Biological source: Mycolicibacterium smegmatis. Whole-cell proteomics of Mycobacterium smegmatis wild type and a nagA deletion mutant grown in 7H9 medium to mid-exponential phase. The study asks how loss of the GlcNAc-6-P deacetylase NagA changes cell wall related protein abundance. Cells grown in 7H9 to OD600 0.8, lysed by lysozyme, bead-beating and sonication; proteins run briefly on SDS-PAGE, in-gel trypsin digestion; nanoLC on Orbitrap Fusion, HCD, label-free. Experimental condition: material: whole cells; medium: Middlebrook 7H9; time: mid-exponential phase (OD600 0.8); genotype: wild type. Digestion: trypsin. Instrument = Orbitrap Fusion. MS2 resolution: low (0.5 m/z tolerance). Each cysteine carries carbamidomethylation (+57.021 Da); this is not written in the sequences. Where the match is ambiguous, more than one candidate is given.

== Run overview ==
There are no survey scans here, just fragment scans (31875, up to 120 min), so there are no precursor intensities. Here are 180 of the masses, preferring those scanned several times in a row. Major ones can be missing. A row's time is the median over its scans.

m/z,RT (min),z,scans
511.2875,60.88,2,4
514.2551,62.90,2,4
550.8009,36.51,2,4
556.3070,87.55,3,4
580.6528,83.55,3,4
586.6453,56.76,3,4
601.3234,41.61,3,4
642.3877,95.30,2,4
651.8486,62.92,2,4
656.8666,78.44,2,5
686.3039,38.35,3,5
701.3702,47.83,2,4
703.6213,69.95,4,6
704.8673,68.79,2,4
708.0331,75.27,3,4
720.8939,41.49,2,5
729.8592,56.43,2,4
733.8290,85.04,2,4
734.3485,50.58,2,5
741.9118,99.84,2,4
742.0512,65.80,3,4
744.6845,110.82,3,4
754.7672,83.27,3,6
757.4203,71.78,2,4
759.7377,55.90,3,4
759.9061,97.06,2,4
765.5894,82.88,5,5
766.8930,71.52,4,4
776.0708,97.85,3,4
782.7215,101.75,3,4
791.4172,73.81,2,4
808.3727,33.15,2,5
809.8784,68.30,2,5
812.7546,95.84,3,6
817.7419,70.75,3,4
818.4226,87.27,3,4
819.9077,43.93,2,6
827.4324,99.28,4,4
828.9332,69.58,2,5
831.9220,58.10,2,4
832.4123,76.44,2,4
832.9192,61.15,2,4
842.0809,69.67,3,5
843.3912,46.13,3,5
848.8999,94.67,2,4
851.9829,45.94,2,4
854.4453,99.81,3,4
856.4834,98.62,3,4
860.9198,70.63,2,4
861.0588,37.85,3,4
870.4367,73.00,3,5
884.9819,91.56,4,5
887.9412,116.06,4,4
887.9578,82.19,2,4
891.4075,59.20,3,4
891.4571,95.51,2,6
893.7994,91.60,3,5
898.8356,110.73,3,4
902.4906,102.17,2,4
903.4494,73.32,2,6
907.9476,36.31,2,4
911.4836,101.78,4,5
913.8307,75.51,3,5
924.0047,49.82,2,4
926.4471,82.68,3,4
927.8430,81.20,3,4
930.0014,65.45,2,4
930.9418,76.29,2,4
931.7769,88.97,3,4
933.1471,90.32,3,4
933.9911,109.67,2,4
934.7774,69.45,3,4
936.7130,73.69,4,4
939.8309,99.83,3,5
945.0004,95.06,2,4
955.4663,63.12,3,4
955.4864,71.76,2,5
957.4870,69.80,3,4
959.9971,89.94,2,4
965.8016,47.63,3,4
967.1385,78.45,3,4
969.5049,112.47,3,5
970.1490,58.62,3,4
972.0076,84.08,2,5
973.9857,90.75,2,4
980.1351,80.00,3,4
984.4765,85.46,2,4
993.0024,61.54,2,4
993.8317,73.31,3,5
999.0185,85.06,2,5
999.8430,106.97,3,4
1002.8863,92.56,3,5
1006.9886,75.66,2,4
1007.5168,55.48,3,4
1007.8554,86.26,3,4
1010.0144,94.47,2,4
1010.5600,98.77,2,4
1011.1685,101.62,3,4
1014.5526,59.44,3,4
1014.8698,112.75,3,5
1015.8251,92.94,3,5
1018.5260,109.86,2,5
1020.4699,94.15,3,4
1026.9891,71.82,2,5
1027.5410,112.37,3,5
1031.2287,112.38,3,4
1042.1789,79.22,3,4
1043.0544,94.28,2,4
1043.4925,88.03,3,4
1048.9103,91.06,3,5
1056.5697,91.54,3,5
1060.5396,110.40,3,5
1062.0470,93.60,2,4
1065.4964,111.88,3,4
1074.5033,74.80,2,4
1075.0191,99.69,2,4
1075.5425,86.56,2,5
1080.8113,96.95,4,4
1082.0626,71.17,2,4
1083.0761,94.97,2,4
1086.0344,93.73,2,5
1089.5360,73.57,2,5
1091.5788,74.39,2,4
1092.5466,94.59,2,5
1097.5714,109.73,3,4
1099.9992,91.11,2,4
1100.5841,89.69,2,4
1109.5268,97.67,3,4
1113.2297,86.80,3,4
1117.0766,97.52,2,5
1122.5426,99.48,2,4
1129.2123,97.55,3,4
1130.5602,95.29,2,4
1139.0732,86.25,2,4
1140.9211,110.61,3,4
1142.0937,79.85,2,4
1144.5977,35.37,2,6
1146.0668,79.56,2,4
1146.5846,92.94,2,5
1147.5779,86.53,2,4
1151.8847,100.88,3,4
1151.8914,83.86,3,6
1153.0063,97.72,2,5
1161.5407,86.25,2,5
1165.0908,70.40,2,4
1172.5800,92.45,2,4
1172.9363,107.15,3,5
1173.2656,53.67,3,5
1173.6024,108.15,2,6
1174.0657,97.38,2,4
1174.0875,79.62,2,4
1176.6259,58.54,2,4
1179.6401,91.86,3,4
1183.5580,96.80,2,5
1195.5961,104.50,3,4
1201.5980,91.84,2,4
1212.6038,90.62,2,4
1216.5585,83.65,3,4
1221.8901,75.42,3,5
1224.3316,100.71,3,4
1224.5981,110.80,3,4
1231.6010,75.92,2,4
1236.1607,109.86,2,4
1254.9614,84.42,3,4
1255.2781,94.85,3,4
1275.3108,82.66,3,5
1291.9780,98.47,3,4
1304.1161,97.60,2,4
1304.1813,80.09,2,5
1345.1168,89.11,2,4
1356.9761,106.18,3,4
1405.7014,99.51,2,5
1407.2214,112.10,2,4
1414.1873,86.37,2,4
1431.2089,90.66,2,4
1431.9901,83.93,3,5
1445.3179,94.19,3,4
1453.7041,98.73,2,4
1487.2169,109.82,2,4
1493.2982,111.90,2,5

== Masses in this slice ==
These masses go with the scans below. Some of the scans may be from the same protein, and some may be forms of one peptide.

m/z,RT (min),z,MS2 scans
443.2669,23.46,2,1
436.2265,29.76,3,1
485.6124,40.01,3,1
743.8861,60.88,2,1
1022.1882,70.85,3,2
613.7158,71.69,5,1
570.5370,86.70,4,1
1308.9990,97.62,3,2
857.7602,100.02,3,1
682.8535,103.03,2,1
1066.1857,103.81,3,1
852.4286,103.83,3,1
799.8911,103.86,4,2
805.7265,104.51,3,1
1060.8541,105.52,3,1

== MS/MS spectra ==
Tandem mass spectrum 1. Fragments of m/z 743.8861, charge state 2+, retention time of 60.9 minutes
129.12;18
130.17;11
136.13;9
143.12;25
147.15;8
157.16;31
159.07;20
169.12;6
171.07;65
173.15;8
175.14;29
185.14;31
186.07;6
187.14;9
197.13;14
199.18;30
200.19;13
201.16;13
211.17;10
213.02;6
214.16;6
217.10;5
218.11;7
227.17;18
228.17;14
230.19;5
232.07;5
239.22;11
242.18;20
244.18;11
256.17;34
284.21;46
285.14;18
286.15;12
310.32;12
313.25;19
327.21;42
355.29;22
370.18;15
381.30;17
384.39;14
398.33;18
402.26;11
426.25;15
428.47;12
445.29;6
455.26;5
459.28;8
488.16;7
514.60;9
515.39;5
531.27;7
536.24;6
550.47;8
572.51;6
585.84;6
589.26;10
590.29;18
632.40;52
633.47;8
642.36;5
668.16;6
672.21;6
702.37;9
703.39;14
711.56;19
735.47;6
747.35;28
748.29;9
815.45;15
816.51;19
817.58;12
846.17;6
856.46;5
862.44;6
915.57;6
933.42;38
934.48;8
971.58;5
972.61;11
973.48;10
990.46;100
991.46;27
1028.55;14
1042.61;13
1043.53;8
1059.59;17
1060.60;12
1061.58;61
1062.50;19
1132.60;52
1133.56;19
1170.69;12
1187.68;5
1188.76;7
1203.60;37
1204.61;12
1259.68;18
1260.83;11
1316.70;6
Explained peaks: 143.12: a2, 157.16: y1-H2O, 159.07: immonium W, 171.07: b2, 175.14: y1, 256.17: a3, 284.21: b3, 327.21: a4, 355.29: b4, 398.33: a5, 402.26: y3, 426.25: b5, 531.27: y4, 632.40: y5, 633.47: y5 M+1, 747.35: y6, 748.29: y6 M+1, 915.57: y7-H2O, 933.42: y7, 934.48: y7 M+1, 990.46: y8, 991.46: y8 M+1, 1061.58: y9, 1062.50: y9 M+1, 1132.60: y10, 1133.56: y10 M+1, 1203.60: y11, 1204.61: y11 M+1, 1316.70: y12
Hits:
  VALAAAGWDTEVQR (prob. 99%)

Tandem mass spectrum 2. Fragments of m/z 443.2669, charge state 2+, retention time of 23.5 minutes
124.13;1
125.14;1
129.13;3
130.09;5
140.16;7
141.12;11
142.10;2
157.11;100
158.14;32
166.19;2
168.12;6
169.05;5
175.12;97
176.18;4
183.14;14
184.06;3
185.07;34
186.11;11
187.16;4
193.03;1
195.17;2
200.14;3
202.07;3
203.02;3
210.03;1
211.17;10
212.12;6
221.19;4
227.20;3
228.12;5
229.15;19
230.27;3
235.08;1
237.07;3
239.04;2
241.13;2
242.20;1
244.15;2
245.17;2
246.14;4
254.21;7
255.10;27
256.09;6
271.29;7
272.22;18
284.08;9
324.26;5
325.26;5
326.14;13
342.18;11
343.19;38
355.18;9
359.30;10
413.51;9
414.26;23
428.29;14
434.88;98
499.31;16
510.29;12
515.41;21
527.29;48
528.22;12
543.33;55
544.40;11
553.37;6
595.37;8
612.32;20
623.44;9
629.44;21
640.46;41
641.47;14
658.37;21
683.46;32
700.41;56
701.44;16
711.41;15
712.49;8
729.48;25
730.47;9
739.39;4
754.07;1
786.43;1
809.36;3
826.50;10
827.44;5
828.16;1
Explained peaks: 129.13: a1, 157.11: y1-H2O, 175.12: y1, 200.14: a2, 211.17: b2-NH3, 229.15: y2-NH3, 246.14: y2, 272.22: y5^2+, 326.14: b3-NH3, 342.18: y3-NH3, 343.19: b3, 359.30: y3, 414.26: b4, 499.31: a5, 510.29: b5-NH3, 527.29: b5, 528.22: b5 M+1, 543.33: y5, 544.40: y5 M+1, 623.44: b6-NH3, 640.46: b6, 641.47: b6 M+1, 658.37: y6, 711.41: b7, 729.48: y7, 730.47: y7 M+1
Hits:
  RADAILAR (prob. 99%)

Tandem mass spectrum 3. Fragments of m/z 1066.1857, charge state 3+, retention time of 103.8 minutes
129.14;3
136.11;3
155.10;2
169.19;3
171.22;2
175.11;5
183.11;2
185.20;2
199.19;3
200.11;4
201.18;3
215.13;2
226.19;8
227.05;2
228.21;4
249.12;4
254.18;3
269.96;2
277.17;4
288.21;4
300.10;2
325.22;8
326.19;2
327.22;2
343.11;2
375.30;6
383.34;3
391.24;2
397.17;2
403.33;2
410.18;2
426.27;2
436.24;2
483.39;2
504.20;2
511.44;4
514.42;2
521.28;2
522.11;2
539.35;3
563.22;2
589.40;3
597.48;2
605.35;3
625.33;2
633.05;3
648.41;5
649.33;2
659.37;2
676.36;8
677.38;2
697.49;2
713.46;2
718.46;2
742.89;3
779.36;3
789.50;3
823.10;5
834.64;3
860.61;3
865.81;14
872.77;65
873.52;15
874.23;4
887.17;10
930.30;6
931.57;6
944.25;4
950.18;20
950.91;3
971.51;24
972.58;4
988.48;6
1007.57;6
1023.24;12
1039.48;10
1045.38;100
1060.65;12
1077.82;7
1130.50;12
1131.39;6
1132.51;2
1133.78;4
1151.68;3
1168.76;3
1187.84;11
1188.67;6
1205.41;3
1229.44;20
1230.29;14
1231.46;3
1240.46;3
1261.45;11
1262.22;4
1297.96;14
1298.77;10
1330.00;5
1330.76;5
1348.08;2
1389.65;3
Explained peaks: 171.22: b2, 175.11: y1, 288.21: y2, 325.22: b4-H2O, 343.11: b4, 375.30: y3, 504.20: y4, 521.28: b6-H2O, 539.35: b6, 676.36: b7, 677.38: b7 M+1, 718.46: y6, 789.50: y7, 860.61: y8, 872.77: y16^2+, 887.17: y24^3+, 931.57: y9, 971.51: y27^3+, 1023.24: y19^2+, 1039.48: b10, 1060.65: y10, 1130.50: y21^2+, 1133.78: b21^2+, 1187.84: y22^2+, 1261.45: y23^2+
Hits:
  LGDGPVHM[+15.9949]DTLGEDVREEVAEAAALTESLR (prob. 99%)

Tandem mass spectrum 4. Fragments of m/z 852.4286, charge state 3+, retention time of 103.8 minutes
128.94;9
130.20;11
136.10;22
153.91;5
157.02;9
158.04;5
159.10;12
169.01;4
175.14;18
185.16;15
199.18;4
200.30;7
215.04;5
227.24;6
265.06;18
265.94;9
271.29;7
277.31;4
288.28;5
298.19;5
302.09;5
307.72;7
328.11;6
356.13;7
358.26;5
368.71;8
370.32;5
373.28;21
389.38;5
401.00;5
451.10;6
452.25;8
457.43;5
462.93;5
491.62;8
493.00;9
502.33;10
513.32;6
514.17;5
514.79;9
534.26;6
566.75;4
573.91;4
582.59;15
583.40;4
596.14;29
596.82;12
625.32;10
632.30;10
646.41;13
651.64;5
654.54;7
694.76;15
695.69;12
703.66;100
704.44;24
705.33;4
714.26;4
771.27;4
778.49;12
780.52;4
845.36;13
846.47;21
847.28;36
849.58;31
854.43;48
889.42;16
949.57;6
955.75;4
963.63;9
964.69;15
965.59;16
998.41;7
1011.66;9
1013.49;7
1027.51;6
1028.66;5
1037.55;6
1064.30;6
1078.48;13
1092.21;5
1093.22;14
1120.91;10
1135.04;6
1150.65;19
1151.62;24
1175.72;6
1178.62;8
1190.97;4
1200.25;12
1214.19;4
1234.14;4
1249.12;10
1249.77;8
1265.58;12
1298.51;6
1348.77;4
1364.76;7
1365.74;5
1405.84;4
Explained peaks: 136.10: immonium Y, 159.10: immonium W, 175.14: y1, 271.29: y2-NH3, 288.28: y2, 370.32: b6^2+, 373.28: b3, 502.33: y4, 514.79: b9^2+, 703.66: b12^2+, 778.49: y6, 846.47: prec-H2O^3+, 849.58: y7, 889.42: b15^2+, 964.69: y8, 1011.66: b9-NH3, 1027.51: b17^2+, 1078.48: b18^2+, 1092.21: y18^2+, 1150.65: y9, 1200.25: y20^2+, 1265.58: y10, 1364.76: y11, 1365.74: y11 M+1, 1405.84: b12
Hits:
  RTDRLPMSAYVDWDAFETLLR (prob. 99%)

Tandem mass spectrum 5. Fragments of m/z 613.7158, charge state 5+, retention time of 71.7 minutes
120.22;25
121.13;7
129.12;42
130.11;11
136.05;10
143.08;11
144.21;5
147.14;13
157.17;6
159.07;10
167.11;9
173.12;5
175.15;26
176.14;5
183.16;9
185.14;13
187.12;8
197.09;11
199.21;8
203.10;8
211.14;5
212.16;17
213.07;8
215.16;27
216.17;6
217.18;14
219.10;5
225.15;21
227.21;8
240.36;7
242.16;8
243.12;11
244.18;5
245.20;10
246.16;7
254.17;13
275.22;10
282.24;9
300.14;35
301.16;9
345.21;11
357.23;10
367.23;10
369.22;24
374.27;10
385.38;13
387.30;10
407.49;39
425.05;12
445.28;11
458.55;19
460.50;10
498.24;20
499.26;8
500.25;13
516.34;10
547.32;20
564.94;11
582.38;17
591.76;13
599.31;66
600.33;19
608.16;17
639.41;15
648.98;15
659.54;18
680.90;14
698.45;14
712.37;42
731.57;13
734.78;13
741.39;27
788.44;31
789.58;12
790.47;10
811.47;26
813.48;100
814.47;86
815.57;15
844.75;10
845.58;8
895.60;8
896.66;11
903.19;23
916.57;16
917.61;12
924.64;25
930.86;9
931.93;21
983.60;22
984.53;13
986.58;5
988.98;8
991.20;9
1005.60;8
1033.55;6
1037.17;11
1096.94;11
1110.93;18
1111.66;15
Explained peaks: 175.15: y1, 217.18: a2, 227.21: b2-H2O, 245.20: b2, 300.14: y5^2+, 369.22: y3, 498.24: y4, 499.26: y4 M+1, 547.32: b9^2+, 599.31: y5, 600.33: y5 M+1, 639.41: b11^2+, 698.45: y6, 813.48: a7, 986.58: y17^2+, 1110.93: b19^2+
Hits:
  FPNPNDRDHLATLSFRPLQFVTEGHR (prob. 90%)

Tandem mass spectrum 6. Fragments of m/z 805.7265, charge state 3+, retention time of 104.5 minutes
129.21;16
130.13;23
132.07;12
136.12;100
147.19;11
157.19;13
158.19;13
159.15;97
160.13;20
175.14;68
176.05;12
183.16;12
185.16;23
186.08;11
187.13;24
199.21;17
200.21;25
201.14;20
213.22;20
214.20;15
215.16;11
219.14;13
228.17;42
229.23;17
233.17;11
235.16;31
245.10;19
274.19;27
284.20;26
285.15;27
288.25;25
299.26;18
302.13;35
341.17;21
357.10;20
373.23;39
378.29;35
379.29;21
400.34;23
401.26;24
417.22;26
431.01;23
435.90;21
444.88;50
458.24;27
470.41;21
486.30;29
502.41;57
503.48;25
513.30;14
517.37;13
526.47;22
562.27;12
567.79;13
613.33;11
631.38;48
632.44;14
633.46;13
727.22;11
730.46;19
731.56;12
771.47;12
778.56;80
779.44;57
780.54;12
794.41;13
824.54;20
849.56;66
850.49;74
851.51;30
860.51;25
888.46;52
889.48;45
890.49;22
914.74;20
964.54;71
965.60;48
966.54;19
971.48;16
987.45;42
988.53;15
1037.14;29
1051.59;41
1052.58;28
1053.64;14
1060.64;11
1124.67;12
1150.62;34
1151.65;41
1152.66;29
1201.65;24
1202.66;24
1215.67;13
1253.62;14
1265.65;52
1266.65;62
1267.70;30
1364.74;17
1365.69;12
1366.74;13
Relative to scan 4, the neutral mass is about 140.11 Da lighter. The peaks in common include scan 4's y1, y2, y4, y6, y7, y8 and y11. Moved by the same mass, divided by the ion's charge: scan 4's b9^2+ to 444.88 (b8^2+ here).
Explained peaks: 136.12: immonium Y, 157.19: y1-H2O, 159.15: immonium W, 175.14: y1, 187.13: b3^2+, 288.25: y2, 373.23: b3, 401.26: y3, 444.88: b8^2+, 486.30: b4, 502.41: y4, 503.48: y4 M+1, 526.47: b9^2+, 631.38: y5, 632.44: y5 M+1, 730.46: b6, 778.56: y6, 849.56: y7, 860.51: a8, 888.46: b8, 964.54: y8, 1051.59: b9, 1052.58: b9 M+1, 1150.62: y9 or b10, 1265.65: y10 or b11, 1364.74: y11, 1365.69: y11 M+1
Hits:
  TDRLPM[+15.9949]SAYVDWDAFETLLR (prob. 99%)

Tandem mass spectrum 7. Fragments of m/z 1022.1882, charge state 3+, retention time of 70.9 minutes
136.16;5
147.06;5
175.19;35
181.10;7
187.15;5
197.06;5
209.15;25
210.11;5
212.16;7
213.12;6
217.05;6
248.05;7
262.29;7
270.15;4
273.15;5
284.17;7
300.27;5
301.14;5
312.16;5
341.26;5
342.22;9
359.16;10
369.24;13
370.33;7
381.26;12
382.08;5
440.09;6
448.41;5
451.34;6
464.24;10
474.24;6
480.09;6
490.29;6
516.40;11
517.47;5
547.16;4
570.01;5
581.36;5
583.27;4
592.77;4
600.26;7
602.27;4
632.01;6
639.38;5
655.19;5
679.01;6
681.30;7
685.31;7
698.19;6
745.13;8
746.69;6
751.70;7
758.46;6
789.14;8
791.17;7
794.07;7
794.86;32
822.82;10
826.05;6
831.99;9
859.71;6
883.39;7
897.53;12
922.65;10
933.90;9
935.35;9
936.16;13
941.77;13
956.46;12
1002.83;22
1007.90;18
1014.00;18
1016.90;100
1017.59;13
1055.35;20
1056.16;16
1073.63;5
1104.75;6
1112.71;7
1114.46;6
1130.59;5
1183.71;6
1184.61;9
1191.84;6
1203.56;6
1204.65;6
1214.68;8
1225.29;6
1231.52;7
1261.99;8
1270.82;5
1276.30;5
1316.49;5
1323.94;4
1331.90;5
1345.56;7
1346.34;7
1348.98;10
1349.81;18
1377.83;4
Explained peaks: 175.19: y1, 312.16: y2, 342.22: b3-NH3, 359.16: b3, 369.24: y3, 581.36: y5-H2O, 685.31: b6, 822.82: b21^3+, 941.77: b16^2+, 956.46: b8, 1055.35: y18^2+, 1112.71: y19^2+, 1183.71: y10, 1348.98: b23^2+
Hits:
  FPNPNDRDHLATLSFRPLQFVTEGHR (prob. 99%)

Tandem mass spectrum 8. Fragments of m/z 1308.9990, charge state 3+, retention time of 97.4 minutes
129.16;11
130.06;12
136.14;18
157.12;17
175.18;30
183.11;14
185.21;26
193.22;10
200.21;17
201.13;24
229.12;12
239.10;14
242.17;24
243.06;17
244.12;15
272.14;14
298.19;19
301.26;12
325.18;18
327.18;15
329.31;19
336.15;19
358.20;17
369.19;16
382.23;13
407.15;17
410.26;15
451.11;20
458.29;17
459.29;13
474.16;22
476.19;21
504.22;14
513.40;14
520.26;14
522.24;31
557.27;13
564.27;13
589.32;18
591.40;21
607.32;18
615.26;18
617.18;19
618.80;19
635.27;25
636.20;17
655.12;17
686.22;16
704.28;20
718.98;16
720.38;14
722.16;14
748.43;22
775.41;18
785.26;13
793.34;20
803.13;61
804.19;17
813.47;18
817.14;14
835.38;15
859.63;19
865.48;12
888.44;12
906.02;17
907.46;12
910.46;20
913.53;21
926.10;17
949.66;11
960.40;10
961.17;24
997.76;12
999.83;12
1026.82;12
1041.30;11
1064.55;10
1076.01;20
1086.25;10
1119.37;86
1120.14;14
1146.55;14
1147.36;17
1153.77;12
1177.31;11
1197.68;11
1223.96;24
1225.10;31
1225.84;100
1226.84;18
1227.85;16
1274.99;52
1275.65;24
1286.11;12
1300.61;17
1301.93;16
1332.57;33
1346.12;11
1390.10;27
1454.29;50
Explained peaks: 136.14: immonium Y, 157.12: y1-H2O or a2, 175.18: y1, 185.21: b2, 242.17: b3, 458.29: y4, 520.26: b5, 607.32: a6, 635.27: b6, 718.98: y13^2+, 720.38: a7, 748.43: b7, 803.13: y15^2+, 835.38: b8, 888.44: b9-H2O or b18^2+, 997.76: y9, 1119.37: y21^2+, 1225.10: y23^2+, 1274.99: y24^2+, 1332.57: y25^2+
Hits:
  IAGYDDISAIGADDVPDSTETTLPAGRPEQQVAILAVR (prob. 99%)

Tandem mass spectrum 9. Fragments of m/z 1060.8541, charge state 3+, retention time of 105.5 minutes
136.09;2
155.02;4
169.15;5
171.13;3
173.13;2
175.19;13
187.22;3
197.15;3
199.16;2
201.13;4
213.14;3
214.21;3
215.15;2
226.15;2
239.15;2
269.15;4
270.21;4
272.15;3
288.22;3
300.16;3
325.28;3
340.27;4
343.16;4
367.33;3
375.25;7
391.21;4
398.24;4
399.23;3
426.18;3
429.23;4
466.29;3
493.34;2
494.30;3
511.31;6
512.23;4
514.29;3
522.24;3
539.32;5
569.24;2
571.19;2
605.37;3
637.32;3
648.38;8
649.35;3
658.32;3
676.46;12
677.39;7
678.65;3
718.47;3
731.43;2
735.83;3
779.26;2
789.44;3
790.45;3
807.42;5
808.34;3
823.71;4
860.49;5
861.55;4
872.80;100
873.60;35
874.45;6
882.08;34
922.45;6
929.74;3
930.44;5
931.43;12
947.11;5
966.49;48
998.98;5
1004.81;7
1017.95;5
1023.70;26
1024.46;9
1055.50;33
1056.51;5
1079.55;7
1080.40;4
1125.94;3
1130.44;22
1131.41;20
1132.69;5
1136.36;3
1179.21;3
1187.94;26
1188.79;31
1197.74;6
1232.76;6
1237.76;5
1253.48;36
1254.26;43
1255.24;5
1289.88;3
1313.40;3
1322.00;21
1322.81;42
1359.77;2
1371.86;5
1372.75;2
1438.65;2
Compared with scan 3, the neutral mass is about 15.99 Da lighter. Shared peaks include scan 3's y1, y2, y3, y6, y8, y9, y16^2+ and y21^2+. Shifted by that mass, divided by the ion's charge: that scan's y23^2+ to 1253.48.
Explained peaks: 171.13: b2, 175.19: y1, 288.22: y2, 343.16: b4, 375.25: y3, 539.32: b6, 605.37: y5, 676.46: b7, 677.39: b7 M+1, 718.47: y6, 807.42: b8, 808.34: b8 M+1, 860.49: y8, 872.80: y16^2+, 922.45: b9, 931.43: y9, 1130.44: y21^2+, 1187.94: y22^2+ or b23-H2O^2+, 1253.48: y23^2+, 1322.00: y24^2+, 1322.81: b13, 1359.77: y13
Hits:
  LGDGPVHMDTLGEDVREEVAEAAALTESLR (prob. 99%)

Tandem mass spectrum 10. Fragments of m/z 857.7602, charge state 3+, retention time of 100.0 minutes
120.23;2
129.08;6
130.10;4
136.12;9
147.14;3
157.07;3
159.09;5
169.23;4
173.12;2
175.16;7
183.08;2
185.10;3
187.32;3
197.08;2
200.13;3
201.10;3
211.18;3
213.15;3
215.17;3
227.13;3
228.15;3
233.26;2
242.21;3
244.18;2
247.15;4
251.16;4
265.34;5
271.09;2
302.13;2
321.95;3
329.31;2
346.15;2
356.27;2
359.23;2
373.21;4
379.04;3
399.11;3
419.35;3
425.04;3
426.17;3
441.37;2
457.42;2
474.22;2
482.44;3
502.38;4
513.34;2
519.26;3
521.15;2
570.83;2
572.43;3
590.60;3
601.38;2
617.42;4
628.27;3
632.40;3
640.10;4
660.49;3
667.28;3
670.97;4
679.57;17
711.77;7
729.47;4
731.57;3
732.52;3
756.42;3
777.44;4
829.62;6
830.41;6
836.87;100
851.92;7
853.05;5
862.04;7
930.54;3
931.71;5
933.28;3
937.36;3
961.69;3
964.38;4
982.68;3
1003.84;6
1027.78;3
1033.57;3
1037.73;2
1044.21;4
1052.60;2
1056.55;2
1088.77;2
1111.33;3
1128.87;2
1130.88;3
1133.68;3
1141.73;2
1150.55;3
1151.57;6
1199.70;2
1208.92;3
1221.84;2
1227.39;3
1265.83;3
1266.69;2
Compared with scan 4, the neutral mass is about 15.99 Da heavier. Recurring here: scan 4's b3, y1, y4 and y9.
Explained peaks: 120.23: immonium F, 136.12: immonium Y, 159.09: immonium W, 175.16: y1, 373.21: b3, 502.38: y4, 1150.55: y9
Hits:
  RTDRLPM[+15.9949]SAYVDWDAFETLLR (prob. 99%)

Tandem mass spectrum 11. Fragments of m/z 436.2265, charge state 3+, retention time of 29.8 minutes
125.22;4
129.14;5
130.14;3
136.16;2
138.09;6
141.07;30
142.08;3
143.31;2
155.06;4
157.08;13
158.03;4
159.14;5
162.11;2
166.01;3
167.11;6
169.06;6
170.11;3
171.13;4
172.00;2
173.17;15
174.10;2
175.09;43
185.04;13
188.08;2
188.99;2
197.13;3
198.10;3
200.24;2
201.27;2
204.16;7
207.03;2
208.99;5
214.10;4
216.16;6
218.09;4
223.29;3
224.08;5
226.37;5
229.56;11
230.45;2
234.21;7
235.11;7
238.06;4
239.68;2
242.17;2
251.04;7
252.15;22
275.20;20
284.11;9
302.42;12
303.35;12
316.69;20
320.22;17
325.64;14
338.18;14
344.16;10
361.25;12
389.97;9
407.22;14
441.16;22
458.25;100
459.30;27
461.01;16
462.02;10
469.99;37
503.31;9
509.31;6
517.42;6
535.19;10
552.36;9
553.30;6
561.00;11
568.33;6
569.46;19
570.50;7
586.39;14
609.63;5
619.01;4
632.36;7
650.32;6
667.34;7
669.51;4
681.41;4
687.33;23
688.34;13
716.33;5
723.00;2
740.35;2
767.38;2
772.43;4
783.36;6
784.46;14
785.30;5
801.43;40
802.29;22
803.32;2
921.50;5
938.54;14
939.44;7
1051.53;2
Explained peaks: 141.07: a2, 157.08: y1-H2O, 159.14: immonium W, 169.06: b2, 175.09: y1, 229.56: y3^2+, 344.16: y5^2+ or y2-NH3, 361.25: y2, 441.16: y3-NH3, 458.25: y3, 459.30: y3 M+1, 469.99: y7^2+, 561.00: y9-H2O^2+, 568.33: y4-H2O, 586.39: y4, 687.33: y5, 688.34: y5 M+1, 801.43: y6, 802.29: y6 M+1, 938.54: y7, 939.44: y7 M+1, 1051.53: y8
Hits:
  APSLHNTQPWR (prob. 99%)

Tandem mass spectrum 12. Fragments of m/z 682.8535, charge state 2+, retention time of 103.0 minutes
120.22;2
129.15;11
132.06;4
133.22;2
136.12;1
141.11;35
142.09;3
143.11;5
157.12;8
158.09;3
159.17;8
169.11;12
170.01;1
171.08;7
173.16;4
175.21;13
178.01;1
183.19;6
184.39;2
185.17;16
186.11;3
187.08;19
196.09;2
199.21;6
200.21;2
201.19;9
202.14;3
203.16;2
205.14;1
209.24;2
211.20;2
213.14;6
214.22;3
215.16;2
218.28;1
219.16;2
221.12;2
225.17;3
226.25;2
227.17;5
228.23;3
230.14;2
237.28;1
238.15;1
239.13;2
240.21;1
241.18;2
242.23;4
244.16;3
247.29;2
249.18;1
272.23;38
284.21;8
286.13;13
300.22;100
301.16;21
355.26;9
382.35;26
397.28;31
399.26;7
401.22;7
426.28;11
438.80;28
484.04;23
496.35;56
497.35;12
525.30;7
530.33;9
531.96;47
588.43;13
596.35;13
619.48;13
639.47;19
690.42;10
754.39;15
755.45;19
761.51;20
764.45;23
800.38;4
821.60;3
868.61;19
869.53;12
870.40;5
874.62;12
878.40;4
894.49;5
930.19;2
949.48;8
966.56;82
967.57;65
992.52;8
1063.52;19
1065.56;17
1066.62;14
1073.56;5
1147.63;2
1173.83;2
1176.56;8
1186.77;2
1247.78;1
Explained peaks: 120.22: immonium F, 157.12: y1-H2O, 159.17: immonium W, 175.21: y1, 272.23: a2, 300.22: b2, 399.26: b3, 426.28: y7-H2O^2+, 484.04: y8^2+, 496.35: b4, 497.35: b4 M+1, 639.47: y5, 754.39: y6, 949.48: y8-NH3, 966.56: y8, 1065.56: y9, 1066.62: y9 M+1, 1073.56: b9-H2O
Hits:
  LWVPDDFAFVR (prob. 98%)

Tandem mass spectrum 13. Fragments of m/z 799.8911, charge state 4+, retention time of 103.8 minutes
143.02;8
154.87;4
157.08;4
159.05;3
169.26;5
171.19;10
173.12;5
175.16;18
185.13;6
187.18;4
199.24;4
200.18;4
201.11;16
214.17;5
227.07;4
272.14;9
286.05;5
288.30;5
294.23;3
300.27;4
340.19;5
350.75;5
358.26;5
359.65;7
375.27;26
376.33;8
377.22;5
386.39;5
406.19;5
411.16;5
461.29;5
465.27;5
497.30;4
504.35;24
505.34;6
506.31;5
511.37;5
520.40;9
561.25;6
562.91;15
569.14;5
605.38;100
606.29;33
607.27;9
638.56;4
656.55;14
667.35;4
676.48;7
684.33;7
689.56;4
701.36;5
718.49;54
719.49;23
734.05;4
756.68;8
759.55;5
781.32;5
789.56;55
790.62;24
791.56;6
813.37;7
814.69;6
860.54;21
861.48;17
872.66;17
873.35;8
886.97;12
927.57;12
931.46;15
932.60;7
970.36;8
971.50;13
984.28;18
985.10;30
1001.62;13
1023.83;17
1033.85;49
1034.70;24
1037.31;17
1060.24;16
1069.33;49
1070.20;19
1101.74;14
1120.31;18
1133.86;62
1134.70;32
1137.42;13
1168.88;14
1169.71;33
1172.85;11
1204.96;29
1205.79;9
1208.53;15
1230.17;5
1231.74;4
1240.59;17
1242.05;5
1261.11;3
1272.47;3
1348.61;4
The same neutral mass as scan 3, in a different charge state and at about the same time. Recurring here: scan 3's y6, y7, y8, y9, y16^2+, y23^2+, y24^3+ and y27^3+.
Explained peaks: 171.19: b2, 175.16: y1, 288.30: y2, 358.26: y3-NH3, 375.27: y3, 376.33: y3 M+1, 504.35: y4, 505.34: y4 M+1, 520.40: b10^2+, 605.38: y5, 606.29: y5 M+1, 656.55: b18^3+, 676.48: b7, 718.49: y6, 719.49: y6 M+1, 789.56: y7, 790.62: y7 M+1, 860.54: y8, 872.66: y16^2+, 886.97: y24^3+, 931.46: y9, 932.60: y9 M+1, 971.50: y27^3+, 984.28: b18^2+, 1033.85: b19^2+, 1060.24: b20-H2O^2+, 1069.33: b20^2+, 1133.86: b21^2+, 1204.96: b23^2+, 1261.11: y23^2+
Hits:
  LGDGPVHM[+15.9949]DTLGEDVREEVAEAAALTESLR (prob. 99%)

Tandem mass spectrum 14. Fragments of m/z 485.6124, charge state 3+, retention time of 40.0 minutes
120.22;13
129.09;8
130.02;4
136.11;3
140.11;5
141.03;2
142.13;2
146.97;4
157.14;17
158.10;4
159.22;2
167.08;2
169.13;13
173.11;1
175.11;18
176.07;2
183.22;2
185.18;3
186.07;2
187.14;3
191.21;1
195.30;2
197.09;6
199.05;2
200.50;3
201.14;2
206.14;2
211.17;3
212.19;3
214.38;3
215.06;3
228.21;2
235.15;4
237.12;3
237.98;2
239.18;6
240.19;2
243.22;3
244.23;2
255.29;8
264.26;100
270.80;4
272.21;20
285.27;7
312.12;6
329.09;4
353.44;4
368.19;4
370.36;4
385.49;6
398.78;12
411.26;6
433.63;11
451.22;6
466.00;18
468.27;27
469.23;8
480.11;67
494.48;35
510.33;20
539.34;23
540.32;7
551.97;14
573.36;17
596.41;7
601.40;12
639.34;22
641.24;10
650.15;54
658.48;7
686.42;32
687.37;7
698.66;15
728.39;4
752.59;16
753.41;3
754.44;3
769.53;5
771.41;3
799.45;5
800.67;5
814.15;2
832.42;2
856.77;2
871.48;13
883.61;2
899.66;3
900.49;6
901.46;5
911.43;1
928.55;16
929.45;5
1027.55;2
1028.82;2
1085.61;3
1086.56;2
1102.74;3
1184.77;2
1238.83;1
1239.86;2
Explained peaks: 120.22: immonium F, 129.09: a1, 157.14: y1-H2O, 175.11: y1, 264.26: y4^2+, 272.21: y2, 385.49: y6^2+, 411.26: y3-NH3, 433.63: y11^3+, 451.22: b4-NH3, 468.27: b4, 469.23: b4 M+1, 494.48: y8^2+, 510.33: y4-NH3, 539.34: b5, 540.32: b5 M+1, 551.97: y9^2+, 601.40: y10^2+, 639.34: y5-NH3, 641.24: b11^2+ or y11-H2O^2+, 650.15: y11^2+, 686.42: b6, 687.37: b6 M+1, 769.53: y6, 799.45: b7, 928.55: b8, 929.45: b8 M+1, 1027.55: b9, 1085.61: y9-NH3, 1086.56: y9-NH3 M+1, 1102.74: y9
Hits:
  RPVDAFLEVRPR (prob. 99%)

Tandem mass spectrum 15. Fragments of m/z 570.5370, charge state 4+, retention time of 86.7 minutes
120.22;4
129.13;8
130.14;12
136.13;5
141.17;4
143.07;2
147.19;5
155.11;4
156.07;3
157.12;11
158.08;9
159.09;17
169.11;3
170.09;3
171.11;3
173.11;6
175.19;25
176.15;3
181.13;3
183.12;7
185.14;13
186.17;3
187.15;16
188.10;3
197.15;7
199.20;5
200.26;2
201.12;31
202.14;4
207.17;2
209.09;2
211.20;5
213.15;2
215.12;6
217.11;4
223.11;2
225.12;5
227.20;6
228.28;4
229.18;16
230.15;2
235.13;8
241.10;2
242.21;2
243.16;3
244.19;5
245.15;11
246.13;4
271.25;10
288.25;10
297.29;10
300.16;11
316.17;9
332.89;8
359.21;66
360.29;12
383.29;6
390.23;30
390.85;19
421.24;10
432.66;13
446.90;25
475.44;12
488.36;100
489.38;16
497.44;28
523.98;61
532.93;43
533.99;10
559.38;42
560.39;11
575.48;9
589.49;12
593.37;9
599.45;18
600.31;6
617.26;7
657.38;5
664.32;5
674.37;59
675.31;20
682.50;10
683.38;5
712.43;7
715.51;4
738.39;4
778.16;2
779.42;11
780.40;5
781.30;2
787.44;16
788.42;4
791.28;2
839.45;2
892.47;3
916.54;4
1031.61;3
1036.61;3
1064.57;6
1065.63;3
Explained peaks: 157.12: y1-H2O, 175.19: y1, 227.20: b2-NH3, 244.19: b2, 271.25: y2-NH3, 288.25: y2, 297.29: b5^2+, 332.89: b6^2+, 359.21: b3 or y3, 390.23: b7^2+, 446.90: b8^2+, 488.36: y4, 489.38: y4 M+1, 497.44: b9^2+, 523.98: b10-H2O^2+, 532.93: b10^2+, 559.38: y5, 560.39: y5 M+1, 589.49: b11^2+, 593.37: b5, 599.45: y11-H2O^2+, 657.38: y6-NH3, 664.32: b6, 674.37: y6, 675.31: y6 M+1, 682.50: b13^2+, 779.42: b7, 780.40: b7 M+1, 787.44: y7, 788.42: y7 M+1, 892.47: b8, 916.54: y8, 1031.61: y9, 1064.57: b10, 1065.63: b10 M+1
Hits:
  SRDPHADLTALADELDAEALR (prob. 99%)

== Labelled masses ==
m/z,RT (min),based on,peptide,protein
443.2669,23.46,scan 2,RADAILAR,NAD(P)H nitroreductase acg (I7G751)
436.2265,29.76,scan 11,APSLHNTQPWR,NAD(P)H nitroreductase acg (I7G751)
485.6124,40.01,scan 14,RPVDAFLEVRPR,NAD(P)H nitroreductase acg (I7G751)
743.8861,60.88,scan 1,VALAAAGWDTEVQR,NAD(P)H nitroreductase acg (I7G751)
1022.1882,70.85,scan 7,FPNPNDRDHLATLSFRPLQFVTEGHR,NAD(P)H nitroreductase acg (I7G751)
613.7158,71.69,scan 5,FPNPNDRDHLATLSFRPLQFVTEGHR,NAD(P)H nitroreductase acg (I7G751)
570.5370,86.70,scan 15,SRDPHADLTALADELDAEALR,TobH protein (A0QTG7)
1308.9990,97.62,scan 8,IAGYDDISAIGADDVPDSTETTLPAGRPEQQVAILAVR,TobH protein (A0QTG7)
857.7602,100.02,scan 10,RTDRLPM[+15.9949]SAYVDWDAFETLLR,NAD(P)H nitroreductase acg (I7G751)
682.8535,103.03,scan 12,LWVPDDFAFVR,TobH protein (A0QTG7)
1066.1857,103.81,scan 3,LGDGPVHM[+15.9949]DTLGEDVREEVAEAAALTESLR,NAD(P)H nitroreductase acg (I7G751)
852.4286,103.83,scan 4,RTDRLPMSAYVDWDAFETLLR,NAD(P)H nitroreductase acg (I7G751)
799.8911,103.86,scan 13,LGDGPVHM[+15.9949]DTLGEDVREEVAEAAALTESLR,NAD(P)H nitroreductase acg (I7G751)
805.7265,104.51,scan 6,TDRLPM[+15.9949]SAYVDWDAFETLLR,NAD(P)H nitroreductase acg (I7G751)
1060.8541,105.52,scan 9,LGDGPVHMDTLGEDVREEVAEAAALTESLR,NAD(P)H nitroreductase acg (I7G751)

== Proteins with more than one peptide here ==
- Scans 1, 2, 3, 4, 5, 6, 7, 9, 10, 11, 13 and 14: 8 peptides of NAD(P)H nitroreductase acg (MSMEI_5108, I7G751). These scans cover residues 21-31, 72-111, 113-141, 144-173 and 317-328 of its 329 residues.
- Scans 8, 12 and 15: 3 peptides of TobH protein (MSMEG_1835, A0QTG7). These scans cover residues 154-164, 181-201 and 310-347 of its 360 residues.